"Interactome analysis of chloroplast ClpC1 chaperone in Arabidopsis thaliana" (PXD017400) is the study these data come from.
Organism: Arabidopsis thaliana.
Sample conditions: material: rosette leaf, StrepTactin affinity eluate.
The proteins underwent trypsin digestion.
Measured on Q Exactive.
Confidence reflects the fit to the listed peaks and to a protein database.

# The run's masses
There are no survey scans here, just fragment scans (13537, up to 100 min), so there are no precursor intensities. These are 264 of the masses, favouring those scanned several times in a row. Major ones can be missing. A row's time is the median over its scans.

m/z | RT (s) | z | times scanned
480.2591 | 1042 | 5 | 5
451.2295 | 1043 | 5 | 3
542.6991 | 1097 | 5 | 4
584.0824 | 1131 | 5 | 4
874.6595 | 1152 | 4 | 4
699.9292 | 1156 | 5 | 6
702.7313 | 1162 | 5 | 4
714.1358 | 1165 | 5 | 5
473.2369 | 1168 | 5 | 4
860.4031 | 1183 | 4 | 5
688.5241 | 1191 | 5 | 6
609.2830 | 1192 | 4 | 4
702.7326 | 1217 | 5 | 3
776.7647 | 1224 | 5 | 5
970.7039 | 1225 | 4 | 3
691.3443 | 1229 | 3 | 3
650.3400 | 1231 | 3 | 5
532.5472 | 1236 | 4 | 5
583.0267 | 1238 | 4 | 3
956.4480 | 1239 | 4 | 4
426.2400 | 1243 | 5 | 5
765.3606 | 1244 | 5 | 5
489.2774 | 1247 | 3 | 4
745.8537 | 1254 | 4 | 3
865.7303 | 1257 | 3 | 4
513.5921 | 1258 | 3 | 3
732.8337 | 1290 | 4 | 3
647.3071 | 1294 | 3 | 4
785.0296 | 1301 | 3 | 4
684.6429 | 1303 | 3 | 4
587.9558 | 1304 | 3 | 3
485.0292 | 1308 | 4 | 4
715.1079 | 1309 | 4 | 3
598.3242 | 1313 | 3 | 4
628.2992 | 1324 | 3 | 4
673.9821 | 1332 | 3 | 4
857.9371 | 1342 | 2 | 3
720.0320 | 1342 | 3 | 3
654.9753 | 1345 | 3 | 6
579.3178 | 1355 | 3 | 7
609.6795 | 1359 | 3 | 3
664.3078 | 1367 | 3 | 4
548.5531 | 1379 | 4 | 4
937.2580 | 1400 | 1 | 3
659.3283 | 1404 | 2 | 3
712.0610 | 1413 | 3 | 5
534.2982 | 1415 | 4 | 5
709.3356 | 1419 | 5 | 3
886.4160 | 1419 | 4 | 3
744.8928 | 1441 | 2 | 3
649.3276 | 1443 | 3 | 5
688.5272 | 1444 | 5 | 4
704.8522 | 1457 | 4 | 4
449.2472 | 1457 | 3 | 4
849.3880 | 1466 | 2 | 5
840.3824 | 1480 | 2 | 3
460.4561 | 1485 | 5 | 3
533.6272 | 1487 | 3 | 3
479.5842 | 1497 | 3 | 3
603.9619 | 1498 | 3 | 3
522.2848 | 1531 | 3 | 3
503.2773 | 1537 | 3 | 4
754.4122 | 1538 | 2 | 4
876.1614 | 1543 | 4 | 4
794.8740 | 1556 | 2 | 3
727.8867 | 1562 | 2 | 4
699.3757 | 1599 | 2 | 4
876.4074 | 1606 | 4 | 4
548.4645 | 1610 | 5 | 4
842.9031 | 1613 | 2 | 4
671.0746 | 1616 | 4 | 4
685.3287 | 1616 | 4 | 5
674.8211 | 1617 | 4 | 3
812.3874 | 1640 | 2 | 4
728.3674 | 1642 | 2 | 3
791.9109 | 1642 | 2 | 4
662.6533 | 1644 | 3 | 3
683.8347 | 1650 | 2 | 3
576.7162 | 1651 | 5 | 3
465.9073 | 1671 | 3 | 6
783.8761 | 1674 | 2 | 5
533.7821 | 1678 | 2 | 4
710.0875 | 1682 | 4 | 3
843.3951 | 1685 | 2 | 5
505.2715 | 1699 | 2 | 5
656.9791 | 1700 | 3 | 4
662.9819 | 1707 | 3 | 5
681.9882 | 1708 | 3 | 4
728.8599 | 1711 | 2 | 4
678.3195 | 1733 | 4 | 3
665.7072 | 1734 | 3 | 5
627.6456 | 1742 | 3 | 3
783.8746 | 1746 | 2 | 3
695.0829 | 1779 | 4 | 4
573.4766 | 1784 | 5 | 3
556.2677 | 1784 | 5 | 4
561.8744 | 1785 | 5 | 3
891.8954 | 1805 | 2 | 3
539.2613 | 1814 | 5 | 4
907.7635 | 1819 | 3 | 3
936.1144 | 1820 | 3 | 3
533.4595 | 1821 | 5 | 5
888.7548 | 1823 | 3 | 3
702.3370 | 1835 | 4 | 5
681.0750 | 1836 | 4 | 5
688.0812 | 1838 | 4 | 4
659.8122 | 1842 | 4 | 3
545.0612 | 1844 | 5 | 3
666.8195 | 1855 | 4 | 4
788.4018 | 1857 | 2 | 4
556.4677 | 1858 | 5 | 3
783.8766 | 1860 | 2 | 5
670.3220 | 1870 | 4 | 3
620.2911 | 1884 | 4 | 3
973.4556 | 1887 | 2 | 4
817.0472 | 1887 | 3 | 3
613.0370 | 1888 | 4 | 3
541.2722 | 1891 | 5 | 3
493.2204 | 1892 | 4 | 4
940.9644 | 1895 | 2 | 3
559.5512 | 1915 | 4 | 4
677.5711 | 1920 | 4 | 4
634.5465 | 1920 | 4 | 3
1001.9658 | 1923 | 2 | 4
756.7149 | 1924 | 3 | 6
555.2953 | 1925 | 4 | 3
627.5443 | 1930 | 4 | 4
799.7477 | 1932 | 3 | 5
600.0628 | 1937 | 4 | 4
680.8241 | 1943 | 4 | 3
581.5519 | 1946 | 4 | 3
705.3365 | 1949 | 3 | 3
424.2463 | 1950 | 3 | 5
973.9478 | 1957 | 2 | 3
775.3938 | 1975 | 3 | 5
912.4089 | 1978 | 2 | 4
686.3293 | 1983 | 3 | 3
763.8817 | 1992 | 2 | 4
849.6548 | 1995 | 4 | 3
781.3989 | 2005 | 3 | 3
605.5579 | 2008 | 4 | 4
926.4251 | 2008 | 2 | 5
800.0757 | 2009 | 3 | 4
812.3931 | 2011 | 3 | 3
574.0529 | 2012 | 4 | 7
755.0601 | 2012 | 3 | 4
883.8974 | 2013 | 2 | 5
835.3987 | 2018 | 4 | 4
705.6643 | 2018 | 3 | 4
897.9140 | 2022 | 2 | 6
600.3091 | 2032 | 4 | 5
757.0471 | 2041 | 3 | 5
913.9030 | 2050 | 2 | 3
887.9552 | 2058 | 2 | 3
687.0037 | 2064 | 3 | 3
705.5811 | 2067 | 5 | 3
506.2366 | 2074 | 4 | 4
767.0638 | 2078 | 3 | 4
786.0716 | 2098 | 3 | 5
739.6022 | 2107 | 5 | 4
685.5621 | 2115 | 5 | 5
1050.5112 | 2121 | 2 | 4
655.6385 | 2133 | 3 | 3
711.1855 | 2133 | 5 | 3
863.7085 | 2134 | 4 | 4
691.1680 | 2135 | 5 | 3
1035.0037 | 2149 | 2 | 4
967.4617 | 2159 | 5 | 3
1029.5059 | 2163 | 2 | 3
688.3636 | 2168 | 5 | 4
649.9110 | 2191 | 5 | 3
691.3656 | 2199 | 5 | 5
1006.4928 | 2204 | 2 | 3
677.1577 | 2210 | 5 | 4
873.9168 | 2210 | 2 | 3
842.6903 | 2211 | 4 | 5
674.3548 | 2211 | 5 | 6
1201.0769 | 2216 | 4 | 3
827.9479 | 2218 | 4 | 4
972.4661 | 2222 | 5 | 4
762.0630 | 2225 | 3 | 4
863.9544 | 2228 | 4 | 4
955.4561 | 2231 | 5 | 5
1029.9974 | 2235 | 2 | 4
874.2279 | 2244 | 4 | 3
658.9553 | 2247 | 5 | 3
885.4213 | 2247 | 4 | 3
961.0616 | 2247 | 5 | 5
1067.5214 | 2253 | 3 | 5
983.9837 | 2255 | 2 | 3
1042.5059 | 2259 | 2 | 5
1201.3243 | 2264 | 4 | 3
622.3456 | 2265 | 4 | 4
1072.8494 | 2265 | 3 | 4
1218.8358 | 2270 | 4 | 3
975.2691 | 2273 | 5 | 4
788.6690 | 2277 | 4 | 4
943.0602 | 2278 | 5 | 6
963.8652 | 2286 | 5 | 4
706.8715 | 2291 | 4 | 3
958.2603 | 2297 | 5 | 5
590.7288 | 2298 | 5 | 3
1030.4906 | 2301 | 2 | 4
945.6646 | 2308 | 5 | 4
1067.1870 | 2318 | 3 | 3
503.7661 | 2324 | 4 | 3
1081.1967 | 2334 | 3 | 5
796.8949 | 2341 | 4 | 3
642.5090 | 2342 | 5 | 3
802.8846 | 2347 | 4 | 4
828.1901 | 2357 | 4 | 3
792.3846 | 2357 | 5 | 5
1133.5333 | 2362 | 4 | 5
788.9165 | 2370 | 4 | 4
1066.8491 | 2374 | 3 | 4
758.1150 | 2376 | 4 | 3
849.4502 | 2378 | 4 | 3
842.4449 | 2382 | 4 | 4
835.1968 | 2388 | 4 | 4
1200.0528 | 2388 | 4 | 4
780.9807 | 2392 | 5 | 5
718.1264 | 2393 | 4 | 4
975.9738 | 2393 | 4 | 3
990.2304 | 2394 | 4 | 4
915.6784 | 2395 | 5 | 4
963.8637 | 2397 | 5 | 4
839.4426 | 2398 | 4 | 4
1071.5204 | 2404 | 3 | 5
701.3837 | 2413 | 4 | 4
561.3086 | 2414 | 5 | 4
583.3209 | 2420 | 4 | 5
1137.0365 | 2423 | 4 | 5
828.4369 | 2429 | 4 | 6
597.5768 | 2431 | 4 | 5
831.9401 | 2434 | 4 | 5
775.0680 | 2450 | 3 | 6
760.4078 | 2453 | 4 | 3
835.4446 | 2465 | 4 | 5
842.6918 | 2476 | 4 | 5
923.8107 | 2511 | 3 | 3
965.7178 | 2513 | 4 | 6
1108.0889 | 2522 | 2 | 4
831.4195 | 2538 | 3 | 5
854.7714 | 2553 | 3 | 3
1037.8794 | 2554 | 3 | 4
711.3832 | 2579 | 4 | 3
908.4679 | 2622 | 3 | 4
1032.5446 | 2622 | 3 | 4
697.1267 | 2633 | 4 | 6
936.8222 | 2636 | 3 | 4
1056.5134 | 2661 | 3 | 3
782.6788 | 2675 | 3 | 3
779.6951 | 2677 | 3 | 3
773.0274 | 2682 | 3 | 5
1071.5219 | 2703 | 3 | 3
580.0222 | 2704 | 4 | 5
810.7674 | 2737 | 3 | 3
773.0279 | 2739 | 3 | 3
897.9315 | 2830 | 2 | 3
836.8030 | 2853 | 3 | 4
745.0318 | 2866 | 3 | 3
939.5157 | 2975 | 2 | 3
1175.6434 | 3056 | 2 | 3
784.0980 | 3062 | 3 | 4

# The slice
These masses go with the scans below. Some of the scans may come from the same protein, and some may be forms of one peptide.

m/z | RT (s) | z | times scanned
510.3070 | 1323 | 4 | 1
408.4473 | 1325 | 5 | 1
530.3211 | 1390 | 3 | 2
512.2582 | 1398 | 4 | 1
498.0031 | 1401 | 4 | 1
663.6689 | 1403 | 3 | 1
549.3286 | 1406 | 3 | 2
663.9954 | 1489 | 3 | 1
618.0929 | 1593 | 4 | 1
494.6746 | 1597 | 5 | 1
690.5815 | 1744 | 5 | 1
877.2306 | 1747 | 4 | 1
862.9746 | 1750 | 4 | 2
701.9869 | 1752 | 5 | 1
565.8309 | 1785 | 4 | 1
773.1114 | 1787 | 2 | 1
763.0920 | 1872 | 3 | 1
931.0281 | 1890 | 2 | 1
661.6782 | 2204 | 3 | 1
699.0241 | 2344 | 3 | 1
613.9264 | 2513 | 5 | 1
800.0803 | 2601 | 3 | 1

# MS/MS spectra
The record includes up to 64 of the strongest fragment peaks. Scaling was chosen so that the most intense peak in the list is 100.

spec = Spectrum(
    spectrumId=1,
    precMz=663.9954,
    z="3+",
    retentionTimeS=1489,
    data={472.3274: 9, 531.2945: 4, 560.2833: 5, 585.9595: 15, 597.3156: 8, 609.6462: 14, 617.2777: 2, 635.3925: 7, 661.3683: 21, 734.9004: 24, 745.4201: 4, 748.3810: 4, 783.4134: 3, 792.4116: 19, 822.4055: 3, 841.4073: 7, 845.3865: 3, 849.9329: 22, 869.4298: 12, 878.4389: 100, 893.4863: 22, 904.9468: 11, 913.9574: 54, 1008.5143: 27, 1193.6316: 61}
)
Assignments:
878.4389  y16²⁺
1193.6316  y11
913.9574  y17²⁺
1008.5143  y9
734.9004  y13²⁺
893.4863  y8
849.9329  y15²⁺
661.3683  y12²⁺
792.4116  y14²⁺
585.9595  y16³⁺
869.4298  y16-H2O²⁺
904.9468  y17-H2O²⁺
472.3274  y4
597.3156  y11²⁺
841.4073  y15-NH3²⁺
635.3925  y5
783.4134  y14-H2O²⁺
Proposed peptides:
- YAGN[+0.9840]DFKGKDGSNYIALR: 98%
From: 20 kDa chaperonin, chloroplastic (CPN20, O65282)

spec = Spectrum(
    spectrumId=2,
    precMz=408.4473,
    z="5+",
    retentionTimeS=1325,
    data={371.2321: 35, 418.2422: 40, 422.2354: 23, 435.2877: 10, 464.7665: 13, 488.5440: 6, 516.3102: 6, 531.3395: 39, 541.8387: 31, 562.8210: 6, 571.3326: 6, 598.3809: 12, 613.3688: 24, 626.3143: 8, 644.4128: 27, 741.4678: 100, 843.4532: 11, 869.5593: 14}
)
Assignments:
741.4678  y6
418.2422  y3
371.2321  y6²⁺
541.8387  y9²⁺
644.4128  y5
422.2354  b8²⁺
869.5593  y7
598.3809  y10²⁺
843.4532  b8
435.2877  y7²⁺
Proposed peptides:
- AKESAKDIINVKPLIDRK: 90%
From: Oxygen-evolving enhancer protein 3-1, chloroplastic (PSBQ1, Q9XFT3)

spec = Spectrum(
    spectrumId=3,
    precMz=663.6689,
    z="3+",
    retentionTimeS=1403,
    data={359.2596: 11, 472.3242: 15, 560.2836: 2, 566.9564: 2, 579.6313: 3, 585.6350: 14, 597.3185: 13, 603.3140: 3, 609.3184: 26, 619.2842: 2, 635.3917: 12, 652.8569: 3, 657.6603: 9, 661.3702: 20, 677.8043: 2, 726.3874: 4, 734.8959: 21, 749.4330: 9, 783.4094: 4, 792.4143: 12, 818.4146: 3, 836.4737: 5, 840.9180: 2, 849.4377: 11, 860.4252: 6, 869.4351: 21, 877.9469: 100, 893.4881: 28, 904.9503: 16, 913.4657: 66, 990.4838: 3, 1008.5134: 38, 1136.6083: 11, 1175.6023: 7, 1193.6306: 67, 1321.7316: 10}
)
Relative to scan 1, the neutral mass is about 0.98 Da lighter. The peaks in common include scan 1's y5, y8, y9, y11, y11²⁺, y12²⁺, y13²⁺ and y14²⁺. Moved by the same mass, divided by the ion's charge: scan 1's y15²⁺ to 849.4377, y16²⁺ to 877.9469, y16³⁺ to 585.6350, y17²⁺ to 913.4657.
Assignments:
877.9469  y16²⁺
1193.6306  y11
913.4657  y17²⁺
1008.5134  y9
893.4881  y8
869.4351  y16-NH3²⁺
734.8959  y13²⁺
661.3702  y12²⁺
904.9503  y17-NH3²⁺
472.3242  y4
585.6350  y16³⁺
597.3185  y11²⁺
792.4143  y14²⁺
635.3917  y5
849.4377  y15²⁺
1136.6083  y10
1321.7316  y12
657.6603  parent-H2O³⁺
749.4330  y6
836.4737  y7
783.4094  y14-H2O²⁺
726.3874  y13-NH3²⁺
652.8569  y12-NH3²⁺
840.9180  y15-NH3²⁺
677.8043  b13²⁺
Proposed peptides:
- YAGNDFKGKDGSNYIALR: 99%
From: 20 kDa chaperonin, chloroplastic (CPN20, O65282)

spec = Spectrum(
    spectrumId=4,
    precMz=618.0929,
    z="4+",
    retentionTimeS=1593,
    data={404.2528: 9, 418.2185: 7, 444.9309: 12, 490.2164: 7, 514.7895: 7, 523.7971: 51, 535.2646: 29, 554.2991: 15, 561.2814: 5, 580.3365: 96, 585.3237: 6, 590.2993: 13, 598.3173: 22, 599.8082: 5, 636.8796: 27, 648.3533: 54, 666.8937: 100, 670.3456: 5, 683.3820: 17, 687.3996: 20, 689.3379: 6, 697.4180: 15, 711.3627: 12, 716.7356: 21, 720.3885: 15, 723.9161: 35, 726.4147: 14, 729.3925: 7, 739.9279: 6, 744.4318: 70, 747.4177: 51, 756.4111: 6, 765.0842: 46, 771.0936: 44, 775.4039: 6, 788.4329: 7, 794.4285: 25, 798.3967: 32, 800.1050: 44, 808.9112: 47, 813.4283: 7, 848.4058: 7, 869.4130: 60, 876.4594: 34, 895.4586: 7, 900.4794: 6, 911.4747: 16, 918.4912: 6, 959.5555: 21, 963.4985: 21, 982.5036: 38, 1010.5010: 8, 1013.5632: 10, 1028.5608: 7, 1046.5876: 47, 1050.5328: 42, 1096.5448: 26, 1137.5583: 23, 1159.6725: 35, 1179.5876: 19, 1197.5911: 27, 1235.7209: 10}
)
Assignments:
580.3365  y10²⁺
744.4318  y6
869.4130  b7
523.7971  y9²⁺
1046.5876  y9
771.0936  y19³⁺
800.1050  y20³⁺
982.5036  b8
1159.6725  y10
636.8796  y11²⁺
1197.5911  b10
1096.5448  b9
598.3173  int(PKDEK)
959.5555  y8
716.7356  y18³⁺
687.3996  y12²⁺
1179.5876  b10-H2O
726.4147  y6-H2O
590.2993  b10-H2O²⁺
404.2528  y3
514.7895  y9-H2O²⁺
Proposed peptides:
- ASYLRYDLNTIISSKPKDEKK: 99%
From: Oxygen-evolving enhancer protein 3-1, chloroplastic (PSBQ1, Q9XFT3)

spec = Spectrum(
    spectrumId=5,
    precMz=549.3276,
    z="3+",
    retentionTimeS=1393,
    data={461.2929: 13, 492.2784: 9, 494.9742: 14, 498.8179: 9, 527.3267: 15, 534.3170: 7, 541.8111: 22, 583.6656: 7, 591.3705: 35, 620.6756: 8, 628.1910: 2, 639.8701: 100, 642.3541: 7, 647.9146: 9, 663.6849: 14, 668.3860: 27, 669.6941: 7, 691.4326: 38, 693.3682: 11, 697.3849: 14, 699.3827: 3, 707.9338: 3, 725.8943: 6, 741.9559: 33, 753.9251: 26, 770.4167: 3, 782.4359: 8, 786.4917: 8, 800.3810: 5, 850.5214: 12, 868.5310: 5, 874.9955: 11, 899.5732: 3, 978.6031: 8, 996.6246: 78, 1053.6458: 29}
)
Assignments:
996.6246  y9
691.4326  y12²⁺
591.3705  y10²⁺
741.9559  y13²⁺
494.9742  y13³⁺
461.2929  y12³⁺
498.8179  y9²⁺
647.9146  y11²⁺
978.6031  y9-H2O
786.4917  y7
899.5732  y8
Proposed peptides:
- YTSIK[+57.0215]PLGDRVLVK: 75%
From: 20 kDa chaperonin, chloroplastic (CPN20, O65282), if the peptide is right

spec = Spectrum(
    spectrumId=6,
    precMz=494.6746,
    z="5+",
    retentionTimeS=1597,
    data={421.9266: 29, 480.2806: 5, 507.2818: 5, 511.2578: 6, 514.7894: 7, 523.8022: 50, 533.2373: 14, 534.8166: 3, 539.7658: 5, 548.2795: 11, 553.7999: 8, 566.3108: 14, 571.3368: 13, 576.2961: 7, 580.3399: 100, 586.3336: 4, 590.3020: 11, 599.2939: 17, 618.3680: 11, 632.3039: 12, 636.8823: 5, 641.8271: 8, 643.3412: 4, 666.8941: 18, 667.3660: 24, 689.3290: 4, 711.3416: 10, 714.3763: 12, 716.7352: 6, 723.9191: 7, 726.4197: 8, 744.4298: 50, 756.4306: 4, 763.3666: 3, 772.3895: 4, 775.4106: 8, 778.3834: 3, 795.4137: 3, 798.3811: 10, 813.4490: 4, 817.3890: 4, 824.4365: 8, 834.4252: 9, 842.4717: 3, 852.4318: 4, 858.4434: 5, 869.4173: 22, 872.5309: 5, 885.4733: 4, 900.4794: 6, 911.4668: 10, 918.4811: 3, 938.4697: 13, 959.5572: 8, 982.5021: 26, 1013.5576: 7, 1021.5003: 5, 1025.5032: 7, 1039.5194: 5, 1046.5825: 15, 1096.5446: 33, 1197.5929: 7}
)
The same neutral mass as scan 4, in a different charge state and at about the same time. Shared peaks include scan 4's b10, y6, y8, y9, y9²⁺, y10²⁺, y11²⁺ and y18³⁺.
Assignments:
580.3399  y10²⁺
523.8022  y9²⁺
744.4298  y6
1096.5446  b9
982.5021  b8
869.4173  b7
599.2939  b10²⁺
1046.5825  y9
571.3368  y10-H2O²⁺
590.3020  b10-H2O²⁺
726.4197  y6-H2O
959.5572  y8
1197.5929  b10
514.7894  y9-H2O²⁺
716.7352  y18³⁺
480.2806  y8²⁺
636.8823  y11²⁺
872.5309  y7
539.7658  b9-H2O²⁺
Proposed peptides:
- ASYLRYDLNTIISSKPKDEKK: 99%
From: Oxygen-evolving enhancer protein 3-1, chloroplastic (PSBQ1, Q9XFT3)

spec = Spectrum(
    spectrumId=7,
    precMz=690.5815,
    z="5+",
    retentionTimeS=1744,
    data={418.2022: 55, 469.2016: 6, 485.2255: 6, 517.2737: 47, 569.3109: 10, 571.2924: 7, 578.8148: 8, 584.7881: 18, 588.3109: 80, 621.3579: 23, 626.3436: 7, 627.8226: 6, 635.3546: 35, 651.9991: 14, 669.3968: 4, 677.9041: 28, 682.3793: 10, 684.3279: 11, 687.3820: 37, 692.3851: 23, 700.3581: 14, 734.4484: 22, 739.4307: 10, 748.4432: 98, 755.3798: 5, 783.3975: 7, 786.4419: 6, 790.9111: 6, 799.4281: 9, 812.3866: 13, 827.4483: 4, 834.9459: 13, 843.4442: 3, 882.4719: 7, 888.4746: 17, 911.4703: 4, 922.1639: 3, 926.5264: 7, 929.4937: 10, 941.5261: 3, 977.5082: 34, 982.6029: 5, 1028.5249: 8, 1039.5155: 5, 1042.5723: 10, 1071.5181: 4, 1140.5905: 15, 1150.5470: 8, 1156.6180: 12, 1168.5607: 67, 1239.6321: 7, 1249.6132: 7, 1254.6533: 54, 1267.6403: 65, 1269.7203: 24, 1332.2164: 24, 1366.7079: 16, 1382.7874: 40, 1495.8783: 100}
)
Assignments:
1495.8783  b14
748.4432  b14²⁺
588.3109  y6
418.2022  y4
1254.6533  y13
517.2737  y5
1382.7874  b13
687.3820  y7
635.3546  b12²⁺
977.5082  y20²⁺
1269.7203  b12
1332.2164  b26²⁺
888.4746  b26³⁺
651.9991  y20³⁺
700.3581  b6
834.9459  y17²⁺
1156.6180  b11
1042.5723  b9
739.4307  b14-H2O²⁺
929.4937  b8
799.4281  y16²⁺
578.8148  b11²⁺
926.5264  b18²⁺
571.2924  y6-NH3
626.3436  b12-H2O²⁺
786.4419  y8
790.9111  y16-NH3²⁺
627.8226  y13²⁺
469.2016  int(PQGGE)
911.4703  b8-H2O
Proposed peptides:
- IKEAEEKTLGGILLPSTAQSKPQGGEVVAVGEGR: 90%
From: 20 kDa chaperonin, chloroplastic (CPN20, O65282)

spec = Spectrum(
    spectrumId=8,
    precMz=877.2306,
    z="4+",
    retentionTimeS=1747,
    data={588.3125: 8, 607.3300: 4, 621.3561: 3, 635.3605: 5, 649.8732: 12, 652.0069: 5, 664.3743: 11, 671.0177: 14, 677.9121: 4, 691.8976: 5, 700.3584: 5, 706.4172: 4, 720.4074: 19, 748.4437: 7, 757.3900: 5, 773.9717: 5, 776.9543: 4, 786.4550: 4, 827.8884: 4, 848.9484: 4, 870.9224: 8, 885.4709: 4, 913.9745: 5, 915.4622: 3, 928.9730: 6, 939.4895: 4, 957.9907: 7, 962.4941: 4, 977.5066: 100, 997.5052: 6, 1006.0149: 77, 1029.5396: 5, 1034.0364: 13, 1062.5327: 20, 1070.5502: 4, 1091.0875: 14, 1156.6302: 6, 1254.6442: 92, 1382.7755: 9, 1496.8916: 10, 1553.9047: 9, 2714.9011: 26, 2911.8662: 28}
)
Assignments:
977.5066  y20²⁺
1254.6442  y13
720.4074  b13²⁺
1034.0364  y21²⁺
588.3125  y6
928.9730  y19²⁺
1156.6302  b10
652.0069  y20³⁺
1029.5396  y11
700.3584  b6
786.4550  y8
607.3300  b11²⁺
776.9543  b14²⁺
885.4709  b7
Proposed peptides:
- IKEAEEK[+57.0215]TLGGILLPSTAQSKPQGGEVVAVGEGR: 25%
- IKEAEEKTLGGILLPSTAQSK[+57.0215]PQGGEVVAVGEGR: 5%
The fragments leave the site open.
From: 20 kDa chaperonin, chloroplastic (CPN20, O65282), if the peptide is right

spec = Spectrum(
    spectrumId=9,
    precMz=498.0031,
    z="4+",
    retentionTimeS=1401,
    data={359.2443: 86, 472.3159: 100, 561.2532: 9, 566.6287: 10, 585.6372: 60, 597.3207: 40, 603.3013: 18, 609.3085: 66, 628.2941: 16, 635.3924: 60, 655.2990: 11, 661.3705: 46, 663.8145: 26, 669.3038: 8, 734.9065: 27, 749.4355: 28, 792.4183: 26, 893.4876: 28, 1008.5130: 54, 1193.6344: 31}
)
Same neutral mass as scan 3, in a different charge state and at about the same time. Recurring here: that scan's y8, y9, y11, y11²⁺, y12²⁺, y13²⁺, y14²⁺ and y16³⁺.
Assignments:
359.2443  y3
609.3085  y17³⁺
635.3924  y5
585.6372  y16³⁺
1008.5130  y9
661.3705  y12²⁺
597.3207  y11²⁺
1193.6344  y11
893.4876  y8
749.4355  y6
734.9065  y13²⁺
792.4183  y14²⁺
566.6287  y15³⁺
669.3038  b13-NH3²⁺
Proposed peptides:
- YAGNDFKGKDGSNYIALR: 99%
From: 20 kDa chaperonin, chloroplastic (CPN20, O65282)

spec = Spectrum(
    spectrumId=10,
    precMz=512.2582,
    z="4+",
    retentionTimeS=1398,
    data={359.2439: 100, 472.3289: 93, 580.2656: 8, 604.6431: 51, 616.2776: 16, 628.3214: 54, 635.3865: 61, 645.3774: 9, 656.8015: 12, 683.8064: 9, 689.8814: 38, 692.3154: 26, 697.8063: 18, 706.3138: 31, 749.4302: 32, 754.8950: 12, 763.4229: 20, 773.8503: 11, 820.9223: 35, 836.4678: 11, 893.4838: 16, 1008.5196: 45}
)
Assignments:
359.2439  y3
472.3289  y4
635.3865  y5
628.3214  y17³⁺
604.6431  y16³⁺
1008.5196  y9
689.8814  y12²⁺
820.9223  y14²⁺
749.4302  y6
706.3138  b13²⁺
763.4229  y13²⁺
697.8063  b13-NH3²⁺
893.4838  y8
754.8950  y13-NH3²⁺
836.4678  y7
Proposed peptides:
- YAGNDFK[+57.0215]GKDGSNYIALR: 35%
- YAGNDFKGK[+57.0215]DGSNYIALR: 35%
The fragments leave the site open.
From: 20 kDa chaperonin, chloroplastic (CPN20, O65282), if the peptide is right

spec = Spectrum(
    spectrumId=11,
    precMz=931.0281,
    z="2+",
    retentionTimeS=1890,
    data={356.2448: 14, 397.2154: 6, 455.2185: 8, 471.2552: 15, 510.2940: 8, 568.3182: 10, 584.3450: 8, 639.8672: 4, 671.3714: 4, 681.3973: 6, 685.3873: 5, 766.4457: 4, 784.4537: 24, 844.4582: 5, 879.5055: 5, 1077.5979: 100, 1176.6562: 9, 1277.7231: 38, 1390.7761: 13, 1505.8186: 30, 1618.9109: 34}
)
Assignments:
1077.5979  y10
1277.7231  y12
1618.9109  y15
1505.8186  y14
784.4537  b7
471.2552  b4
1390.7761  y13
1176.6562  y11
584.3450  b5
510.2940  y4
397.2154  y3
879.5055  y8
685.3873  b6
766.4457  b7-H2O
Proposed peptides:
- NKIDITVPTGAQIIYSK: 99%
From: 20 kDa chaperonin, chloroplastic (CPN20, O65282)

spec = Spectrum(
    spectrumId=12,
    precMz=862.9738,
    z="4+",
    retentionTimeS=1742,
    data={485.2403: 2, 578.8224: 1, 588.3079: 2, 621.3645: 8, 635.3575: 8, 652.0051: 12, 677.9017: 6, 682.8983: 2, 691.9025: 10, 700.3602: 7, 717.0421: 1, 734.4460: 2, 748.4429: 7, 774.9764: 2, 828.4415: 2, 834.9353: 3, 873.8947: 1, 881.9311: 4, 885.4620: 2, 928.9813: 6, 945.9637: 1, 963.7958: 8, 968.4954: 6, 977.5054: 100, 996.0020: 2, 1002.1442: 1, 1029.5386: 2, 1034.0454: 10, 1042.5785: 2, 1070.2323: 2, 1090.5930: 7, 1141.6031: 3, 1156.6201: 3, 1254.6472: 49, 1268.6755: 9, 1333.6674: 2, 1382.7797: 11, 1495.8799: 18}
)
Same neutral mass as scan 7, at another charge and at about the same time. Recurring here: scan 7's b13, b14, b14²⁺, y6, y13, y17²⁺, y20²⁺ and y20³⁺.
Assignments:
977.5054  y20²⁺
1254.6472  y13
1495.8799  b14
652.0051  y20³⁺
1382.7797  b13
691.9025  b13²⁺
1034.0454  y21²⁺
635.3575  b12²⁺
1090.5930  y22²⁺
700.3602  b6
748.4429  b14²⁺
968.4954  y20-H2O²⁺
928.9813  y19²⁺
834.9353  y17²⁺
1156.6201  b11
485.2403  int(PSTAQ)
588.3079  y6
885.4620  y18²⁺
682.8983  b13-H2O²⁺
1029.5386  y11
1042.5785  b9
828.4415  b7
578.8224  b11²⁺
Proposed peptides:
- IKEAEEKTLGGILLPSTAQSKPQGGEVVAVGEGR: 90%
From: 20 kDa chaperonin, chloroplastic (CPN20, O65282)

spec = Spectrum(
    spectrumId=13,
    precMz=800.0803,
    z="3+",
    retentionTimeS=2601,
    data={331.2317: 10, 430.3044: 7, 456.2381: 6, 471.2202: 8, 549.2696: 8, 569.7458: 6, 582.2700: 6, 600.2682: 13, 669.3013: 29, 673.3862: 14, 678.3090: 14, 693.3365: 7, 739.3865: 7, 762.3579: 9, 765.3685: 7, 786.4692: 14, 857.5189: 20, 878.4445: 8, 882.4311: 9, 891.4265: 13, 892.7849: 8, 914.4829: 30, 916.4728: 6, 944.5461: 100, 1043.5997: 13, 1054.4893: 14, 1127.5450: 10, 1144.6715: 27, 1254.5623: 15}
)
Assignments:
944.5461  y9
669.3013  b12-H2O²⁺
1144.6715  y11
857.5189  y8
1254.5623  b11
1054.4893  b9
678.3090  b12²⁺
786.4692  y7
673.3862  y6
891.4265  b8
1043.5997  y10
600.2682  b6
331.2317  y3
762.3579  b14-H2O²⁺
471.2202  b5
430.3044  y4
Proposed peptides:
- SPSQAEKYYAETVSALNEVLAK: 99%
From: Oxygen-evolving enhancer protein 3-1, chloroplastic (PSBQ1, Q9XFT3)

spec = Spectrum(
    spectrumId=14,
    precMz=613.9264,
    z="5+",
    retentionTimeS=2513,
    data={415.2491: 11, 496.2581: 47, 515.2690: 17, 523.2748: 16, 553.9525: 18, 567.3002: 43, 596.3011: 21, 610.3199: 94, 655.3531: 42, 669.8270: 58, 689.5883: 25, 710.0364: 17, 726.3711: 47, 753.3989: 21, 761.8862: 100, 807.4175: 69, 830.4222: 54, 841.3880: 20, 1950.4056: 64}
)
Assignments:
761.8862  y13²⁺
610.3199  parent-H2O⁵⁺
807.4175  y20³⁺
669.8270  y11²⁺
830.4222  y14²⁺
496.2581  y8²⁺
726.3711  y12²⁺
596.3011  y10²⁺
553.9525  y14³⁺
515.2690  b5-H2O
710.0364  y18³⁺
Proposed peptides:
- QALGYIYEKQIVHALFAEVPDRYGER: 90%
From: Large ribosomal subunit protein bL17c (RPL17, Q9M385)

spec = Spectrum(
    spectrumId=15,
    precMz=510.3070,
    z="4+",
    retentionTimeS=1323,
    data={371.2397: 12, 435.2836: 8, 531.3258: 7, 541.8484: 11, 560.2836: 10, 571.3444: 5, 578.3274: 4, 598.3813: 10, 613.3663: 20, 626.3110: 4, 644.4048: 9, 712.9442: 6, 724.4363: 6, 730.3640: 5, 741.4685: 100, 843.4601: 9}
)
The same neutral mass as scan 2, in a different charge state and at about the same time. The peaks in common include scan 2's b8, y5, y6, y6²⁺, y7²⁺, y9²⁺ and y10²⁺.
Assignments:
741.4685  y6
371.2397  y6²⁺
541.8484  y9²⁺
598.3813  y10²⁺
644.4048  y5
843.4601  b8
435.2836  y7²⁺
531.3258  y4
724.4363  y6-NH3
730.3640  b7
Proposed peptides:
- AKESAKDIINVKPLIDRK: 90%
From: Oxygen-evolving enhancer protein 3-1, chloroplastic (PSBQ1, Q9XFT3)

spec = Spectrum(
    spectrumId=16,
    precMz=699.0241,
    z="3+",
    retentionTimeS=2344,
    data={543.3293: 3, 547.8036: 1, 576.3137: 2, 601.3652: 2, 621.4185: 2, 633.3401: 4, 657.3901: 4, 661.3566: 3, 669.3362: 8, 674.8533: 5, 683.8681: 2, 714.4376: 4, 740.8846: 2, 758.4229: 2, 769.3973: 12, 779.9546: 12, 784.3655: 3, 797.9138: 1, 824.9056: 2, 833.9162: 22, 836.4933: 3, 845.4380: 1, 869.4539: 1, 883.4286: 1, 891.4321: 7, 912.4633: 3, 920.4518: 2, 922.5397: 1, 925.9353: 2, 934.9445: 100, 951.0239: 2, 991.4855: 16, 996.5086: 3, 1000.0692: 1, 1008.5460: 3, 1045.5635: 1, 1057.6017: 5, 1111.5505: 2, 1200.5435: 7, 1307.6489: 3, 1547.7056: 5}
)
Assignments:
934.9445  y17²⁺
833.9162  y15²⁺
991.4855  y18²⁺
769.3973  y14²⁺
669.3362  y5
891.4321  y16²⁺
1307.6489  y11-NH3
784.3655  y6
996.5086  y8
925.9353  y17-H2O²⁺
824.9056  y15-H2O²⁺
1111.5505  y9
740.8846  y13²⁺
883.4286  y7
Proposed peptides:
- IISDEGGVGRDLVDFAEFR: 99%
From: Photosystem I assembly factor PSA3, chloroplastic (PSA3, Q9M3C6)

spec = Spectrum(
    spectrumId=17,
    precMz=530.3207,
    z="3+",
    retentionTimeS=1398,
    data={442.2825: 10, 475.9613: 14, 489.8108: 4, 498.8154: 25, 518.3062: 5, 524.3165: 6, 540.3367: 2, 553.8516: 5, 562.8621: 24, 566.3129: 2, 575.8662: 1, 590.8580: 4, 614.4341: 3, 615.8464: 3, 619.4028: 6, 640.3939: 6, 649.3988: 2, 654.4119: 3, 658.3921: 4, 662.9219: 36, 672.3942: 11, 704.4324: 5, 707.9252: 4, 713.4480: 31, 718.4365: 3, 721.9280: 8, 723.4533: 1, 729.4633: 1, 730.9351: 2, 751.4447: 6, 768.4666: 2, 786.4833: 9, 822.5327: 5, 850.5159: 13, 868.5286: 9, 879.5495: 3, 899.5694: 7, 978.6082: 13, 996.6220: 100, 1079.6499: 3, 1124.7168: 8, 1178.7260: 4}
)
Assignments:
996.6220  y9
662.9219  y12²⁺
713.4480  y13²⁺
498.8154  y9²⁺
562.8621  y10²⁺
978.6082  y9-H2O
672.3942  b12²⁺
442.2825  y12³⁺
786.4833  y7
1124.7168  y10
721.9280  b13²⁺
899.5694  y8
619.4028  y11²⁺
524.3165  parent-H2O³⁺
553.8516  y10-H2O²⁺
704.4324  y13-H2O²⁺
489.8108  y9-H2O²⁺
614.4341  y5
654.4119  y12-NH3²⁺
615.8464  b11²⁺
566.3129  b10²⁺
768.4666  y7-H2O
729.4633  y6
Proposed peptides:
- YTSIKPLGDRVLVK: 99%
From: 20 kDa chaperonin, chloroplastic (CPN20, O65282)

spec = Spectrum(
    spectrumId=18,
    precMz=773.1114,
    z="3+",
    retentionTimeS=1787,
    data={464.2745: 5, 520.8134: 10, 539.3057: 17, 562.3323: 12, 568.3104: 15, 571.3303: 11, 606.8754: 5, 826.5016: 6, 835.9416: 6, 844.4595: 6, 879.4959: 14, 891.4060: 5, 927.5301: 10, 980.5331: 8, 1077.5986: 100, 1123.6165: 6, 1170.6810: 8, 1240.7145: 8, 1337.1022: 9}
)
Assignments:
1077.5986  y10
539.3057  y10²⁺
568.3104  int(PTGAQI)
879.4959  y8
562.3323  b10-H2O²⁺
571.3303  b10²⁺
927.5301  b8
520.8134  b9²⁺
1240.7145  b11
980.5331  y9
464.2745  b8²⁺
Proposed peptides:
- TIGKNK[+57.0215]IDITVPTGAQIIYSK: 15%
- [+57.0215]-TIGKNKIDITVPTGAQIIYSK: 10%
- TIGK[+57.0215]NKIDITVPTGAQIIYSK: 5%
- TIGKNKID[+57.0215]ITVPTGAQIIYSK: 5%
The fragments leave the site open.
From: 20 kDa chaperonin, chloroplastic (CPN20, O65282), if the peptide is right

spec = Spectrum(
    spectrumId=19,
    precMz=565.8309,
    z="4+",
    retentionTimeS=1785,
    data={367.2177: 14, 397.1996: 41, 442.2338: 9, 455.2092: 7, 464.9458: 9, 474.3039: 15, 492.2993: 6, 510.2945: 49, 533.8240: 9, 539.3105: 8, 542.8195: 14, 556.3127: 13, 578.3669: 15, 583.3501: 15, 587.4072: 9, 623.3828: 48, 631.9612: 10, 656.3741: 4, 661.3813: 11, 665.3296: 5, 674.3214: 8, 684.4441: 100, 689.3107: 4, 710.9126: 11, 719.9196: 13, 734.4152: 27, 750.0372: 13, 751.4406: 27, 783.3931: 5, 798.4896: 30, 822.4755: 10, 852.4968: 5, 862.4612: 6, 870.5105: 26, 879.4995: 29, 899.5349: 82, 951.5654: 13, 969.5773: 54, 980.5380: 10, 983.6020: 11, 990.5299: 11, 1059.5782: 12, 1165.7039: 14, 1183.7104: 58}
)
Relative to scan 11, this peptide measures about 399.25 Da heavier. The peaks in common include that scan's y4 and y8. Shifted by that mass: scan 11's b4 to 870.5105 (b8 here), b5 to 983.6020 (b9 here), b7 to 1183.7104 (b11 here).
Assignments:
1183.7104  b11
510.2945  y4
623.3828  y5
879.4995  y8
751.4406  y6
734.4152  y6-NH3
870.5105  b8
583.3501  b11-H2O²⁺
1165.7039  b11-H2O
542.8195  b10²⁺
367.2177  y6-H2O²⁺
719.9196  b14²⁺
1059.5782  y10-H2O
983.6020  b9
710.9126  b14-H2O²⁺
980.5380  y9
822.4755  y7
533.8240  b10-H2O²⁺
539.3105  y10²⁺
492.2993  b9²⁺
862.4612  y8-NH3
852.4968  b8-H2O
Proposed peptides:
- TIGKNKIDITVPTGAQIIYSK: 99%
From: 20 kDa chaperonin, chloroplastic (CPN20, O65282)

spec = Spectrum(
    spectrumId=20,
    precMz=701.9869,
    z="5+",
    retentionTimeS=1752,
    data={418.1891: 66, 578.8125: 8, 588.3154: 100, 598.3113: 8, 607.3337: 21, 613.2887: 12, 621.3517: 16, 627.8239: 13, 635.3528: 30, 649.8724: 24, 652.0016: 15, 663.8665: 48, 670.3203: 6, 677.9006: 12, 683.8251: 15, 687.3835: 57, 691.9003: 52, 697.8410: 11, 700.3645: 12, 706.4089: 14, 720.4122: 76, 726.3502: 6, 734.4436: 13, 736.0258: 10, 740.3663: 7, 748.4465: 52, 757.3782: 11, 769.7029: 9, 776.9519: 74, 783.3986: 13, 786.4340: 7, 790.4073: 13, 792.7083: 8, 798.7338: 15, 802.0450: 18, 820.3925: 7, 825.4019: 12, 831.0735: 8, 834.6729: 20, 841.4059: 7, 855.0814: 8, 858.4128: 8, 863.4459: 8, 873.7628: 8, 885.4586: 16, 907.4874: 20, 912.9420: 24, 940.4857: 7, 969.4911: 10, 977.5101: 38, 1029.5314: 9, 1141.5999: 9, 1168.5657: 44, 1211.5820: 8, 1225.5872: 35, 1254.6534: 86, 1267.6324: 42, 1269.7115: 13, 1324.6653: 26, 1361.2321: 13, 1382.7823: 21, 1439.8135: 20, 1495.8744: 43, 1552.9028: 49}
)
Assignments:
588.3154  y6
1254.6534  y13
720.4122  b13²⁺
776.9519  b14²⁺
687.3835  y7
1552.9028  b14
663.8665  b12²⁺
977.5101  y20²⁺
607.3337  b11²⁺
1439.8135  b13
907.4874  b26³⁺
885.4586  b7
652.0016  y20³⁺
790.4073  y16-H2O²⁺
627.8239  y13²⁺
757.3782  b6
969.4911  b8-NH3
1029.5314  y11
578.8125  b10²⁺
598.3113  b11-H2O²⁺
786.4340  y8
Proposed peptides:
- IK[+57.0215]EAEEKTLGGILLPSTAQSKPQGGEVVAVGEGR: 10%
- IKEAEEK[+57.0215]TLGGILLPSTAQSKPQGGEVVAVGEGR: 5%
- IKEAEE[+57.0215]KTLGGILLPSTAQSKPQGGEVVAVGEGR: 5%
- IKEAE[+57.0215]EKTLGGILLPSTAQSKPQGGEVVAVGEGR: 5%
The fragments leave the site open.
From: 20 kDa chaperonin, chloroplastic (CPN20, O65282), if the peptide is right

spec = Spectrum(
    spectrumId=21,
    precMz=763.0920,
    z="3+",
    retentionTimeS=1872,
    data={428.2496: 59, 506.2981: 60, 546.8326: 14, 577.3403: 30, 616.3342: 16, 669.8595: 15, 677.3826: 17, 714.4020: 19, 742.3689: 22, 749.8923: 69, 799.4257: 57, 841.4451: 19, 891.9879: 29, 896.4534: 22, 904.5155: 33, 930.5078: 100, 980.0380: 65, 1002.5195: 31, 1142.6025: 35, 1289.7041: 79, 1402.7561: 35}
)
Assignments:
930.5078  y17²⁺
1289.7041  y12
749.8923  b14²⁺
980.0380  y18²⁺
506.2981  y4
428.2496  b4
799.4257  b15²⁺
1142.6025  b11
904.5155  y8
577.3403  y5
Proposed peptides:
- AEKVAEEKLGSQLDVLAPVKY: 90%
From: Large ribosomal subunit protein uL13z (RPL13AA, Q9SFU1)

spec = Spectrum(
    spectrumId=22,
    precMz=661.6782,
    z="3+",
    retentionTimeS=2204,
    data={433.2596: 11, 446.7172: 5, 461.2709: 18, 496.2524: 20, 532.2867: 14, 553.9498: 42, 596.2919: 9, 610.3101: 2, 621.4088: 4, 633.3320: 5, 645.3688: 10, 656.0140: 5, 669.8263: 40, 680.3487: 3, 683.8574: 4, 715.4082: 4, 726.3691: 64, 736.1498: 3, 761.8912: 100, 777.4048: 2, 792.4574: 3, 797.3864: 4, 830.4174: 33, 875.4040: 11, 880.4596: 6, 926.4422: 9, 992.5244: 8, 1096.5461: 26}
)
Compared with scan 14, this peptide measures about 1082.58 Da lighter. Recurring here: scan 14's y8²⁺, y10²⁺, y11²⁺, y12²⁺, y13²⁺, y14²⁺ and y14³⁺.
Assignments:
761.8912  y13²⁺
726.3691  y12²⁺
553.9498  y14³⁺
669.8263  y11²⁺
830.4174  y14²⁺
496.2524  y8²⁺
532.2867  b5
875.4040  y7-NH3
645.3688  b6
596.2919  y10²⁺
992.5244  b9
446.7172  y7²⁺
680.3487  y5
Proposed peptides:
- [-17.0265]-QIVHALFAEVPDRYGER: 99%
From: Large ribosomal subunit protein bL17c (RPL17, Q9M385)

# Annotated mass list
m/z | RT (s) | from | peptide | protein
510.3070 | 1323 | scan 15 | AKESAKDIINVKPLIDRK | PSBQ1
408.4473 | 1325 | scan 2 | AKESAKDIINVKPLIDRK | PSBQ1
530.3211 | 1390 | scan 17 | YTSIKPLGDRVLVK | CPN20
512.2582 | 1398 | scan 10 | YAGNDFK[+57.0215]GKDGSNYIALR (only a guess) | CPN20, if the peptide is right
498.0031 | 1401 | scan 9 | YAGNDFKGKDGSNYIALR | CPN20
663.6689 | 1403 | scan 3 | YAGNDFKGKDGSNYIALR | CPN20
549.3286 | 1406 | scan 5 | YTSIK[+57.0215]PLGDRVLVK (uncertain) | CPN20, if the peptide is right
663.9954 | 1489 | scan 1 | YAGN[+0.9840]DFKGKDGSNYIALR | CPN20
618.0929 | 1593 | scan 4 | ASYLRYDLNTIISSKPKDEKK | PSBQ1
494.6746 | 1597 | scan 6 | ASYLRYDLNTIISSKPKDEKK | PSBQ1
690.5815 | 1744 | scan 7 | IKEAEEKTLGGILLPSTAQSKPQGGEVVAVGEGR | CPN20
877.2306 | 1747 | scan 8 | IKEAEEK[+57.0215]TLGGILLPSTAQSKPQGGEVVAVGEGR (only a guess) | CPN20, if the peptide is right
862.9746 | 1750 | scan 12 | IKEAEEKTLGGILLPSTAQSKPQGGEVVAVGEGR | CPN20
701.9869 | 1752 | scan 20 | IK[+57.0215]EAEEKTLGGILLPSTAQSKPQGGEVVAVGEGR (only a guess) | CPN20, if the peptide is right
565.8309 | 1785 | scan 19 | TIGKNKIDITVPTGAQIIYSK | CPN20
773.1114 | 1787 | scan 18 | TIGKNK[+57.0215]IDITVPTGAQIIYSK (only a guess) | CPN20, if the peptide is right
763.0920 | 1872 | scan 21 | AEKVAEEKLGSQLDVLAPVKY | RPL13AA
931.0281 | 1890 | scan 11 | NKIDITVPTGAQIIYSK | CPN20
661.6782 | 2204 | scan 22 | [-17.0265]-QIVHALFAEVPDRYGER | RPL17
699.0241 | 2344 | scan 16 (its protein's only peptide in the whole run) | IISDEGGVGRDLVDFAEFR | PSA3 (rests on one peptide)
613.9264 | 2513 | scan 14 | QALGYIYEKQIVHALFAEVPDRYGER | RPL17
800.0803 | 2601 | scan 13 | SPSQAEKYYAETVSALNEVLAK | PSBQ1

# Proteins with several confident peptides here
- Scans 1, 3, 7, 9, 11, 12, 17 and 19: 5 peptides of 20 kDa chaperonin, chloroplastic (CPN20, O65282). These scans cover residues 59-127 and 227-244 of its 253 residues. Scans 5, 8, 10, 18 and 20 may belong here too.
- Scans 2, 4, 6, 13 and 15: 3 peptides of Oxygen-evolving enhancer protein 3-1, chloroplastic (PSBQ1, Q9XFT3). These scans cover residues 127-144, 157-177 and 201-222 of its 224 residues.
- Scans 14 and 22: 2 peptides of Large ribosomal subunit protein bL17c (RPL17, Q9M385). These scans cover residues 160-185 of its 211 residues.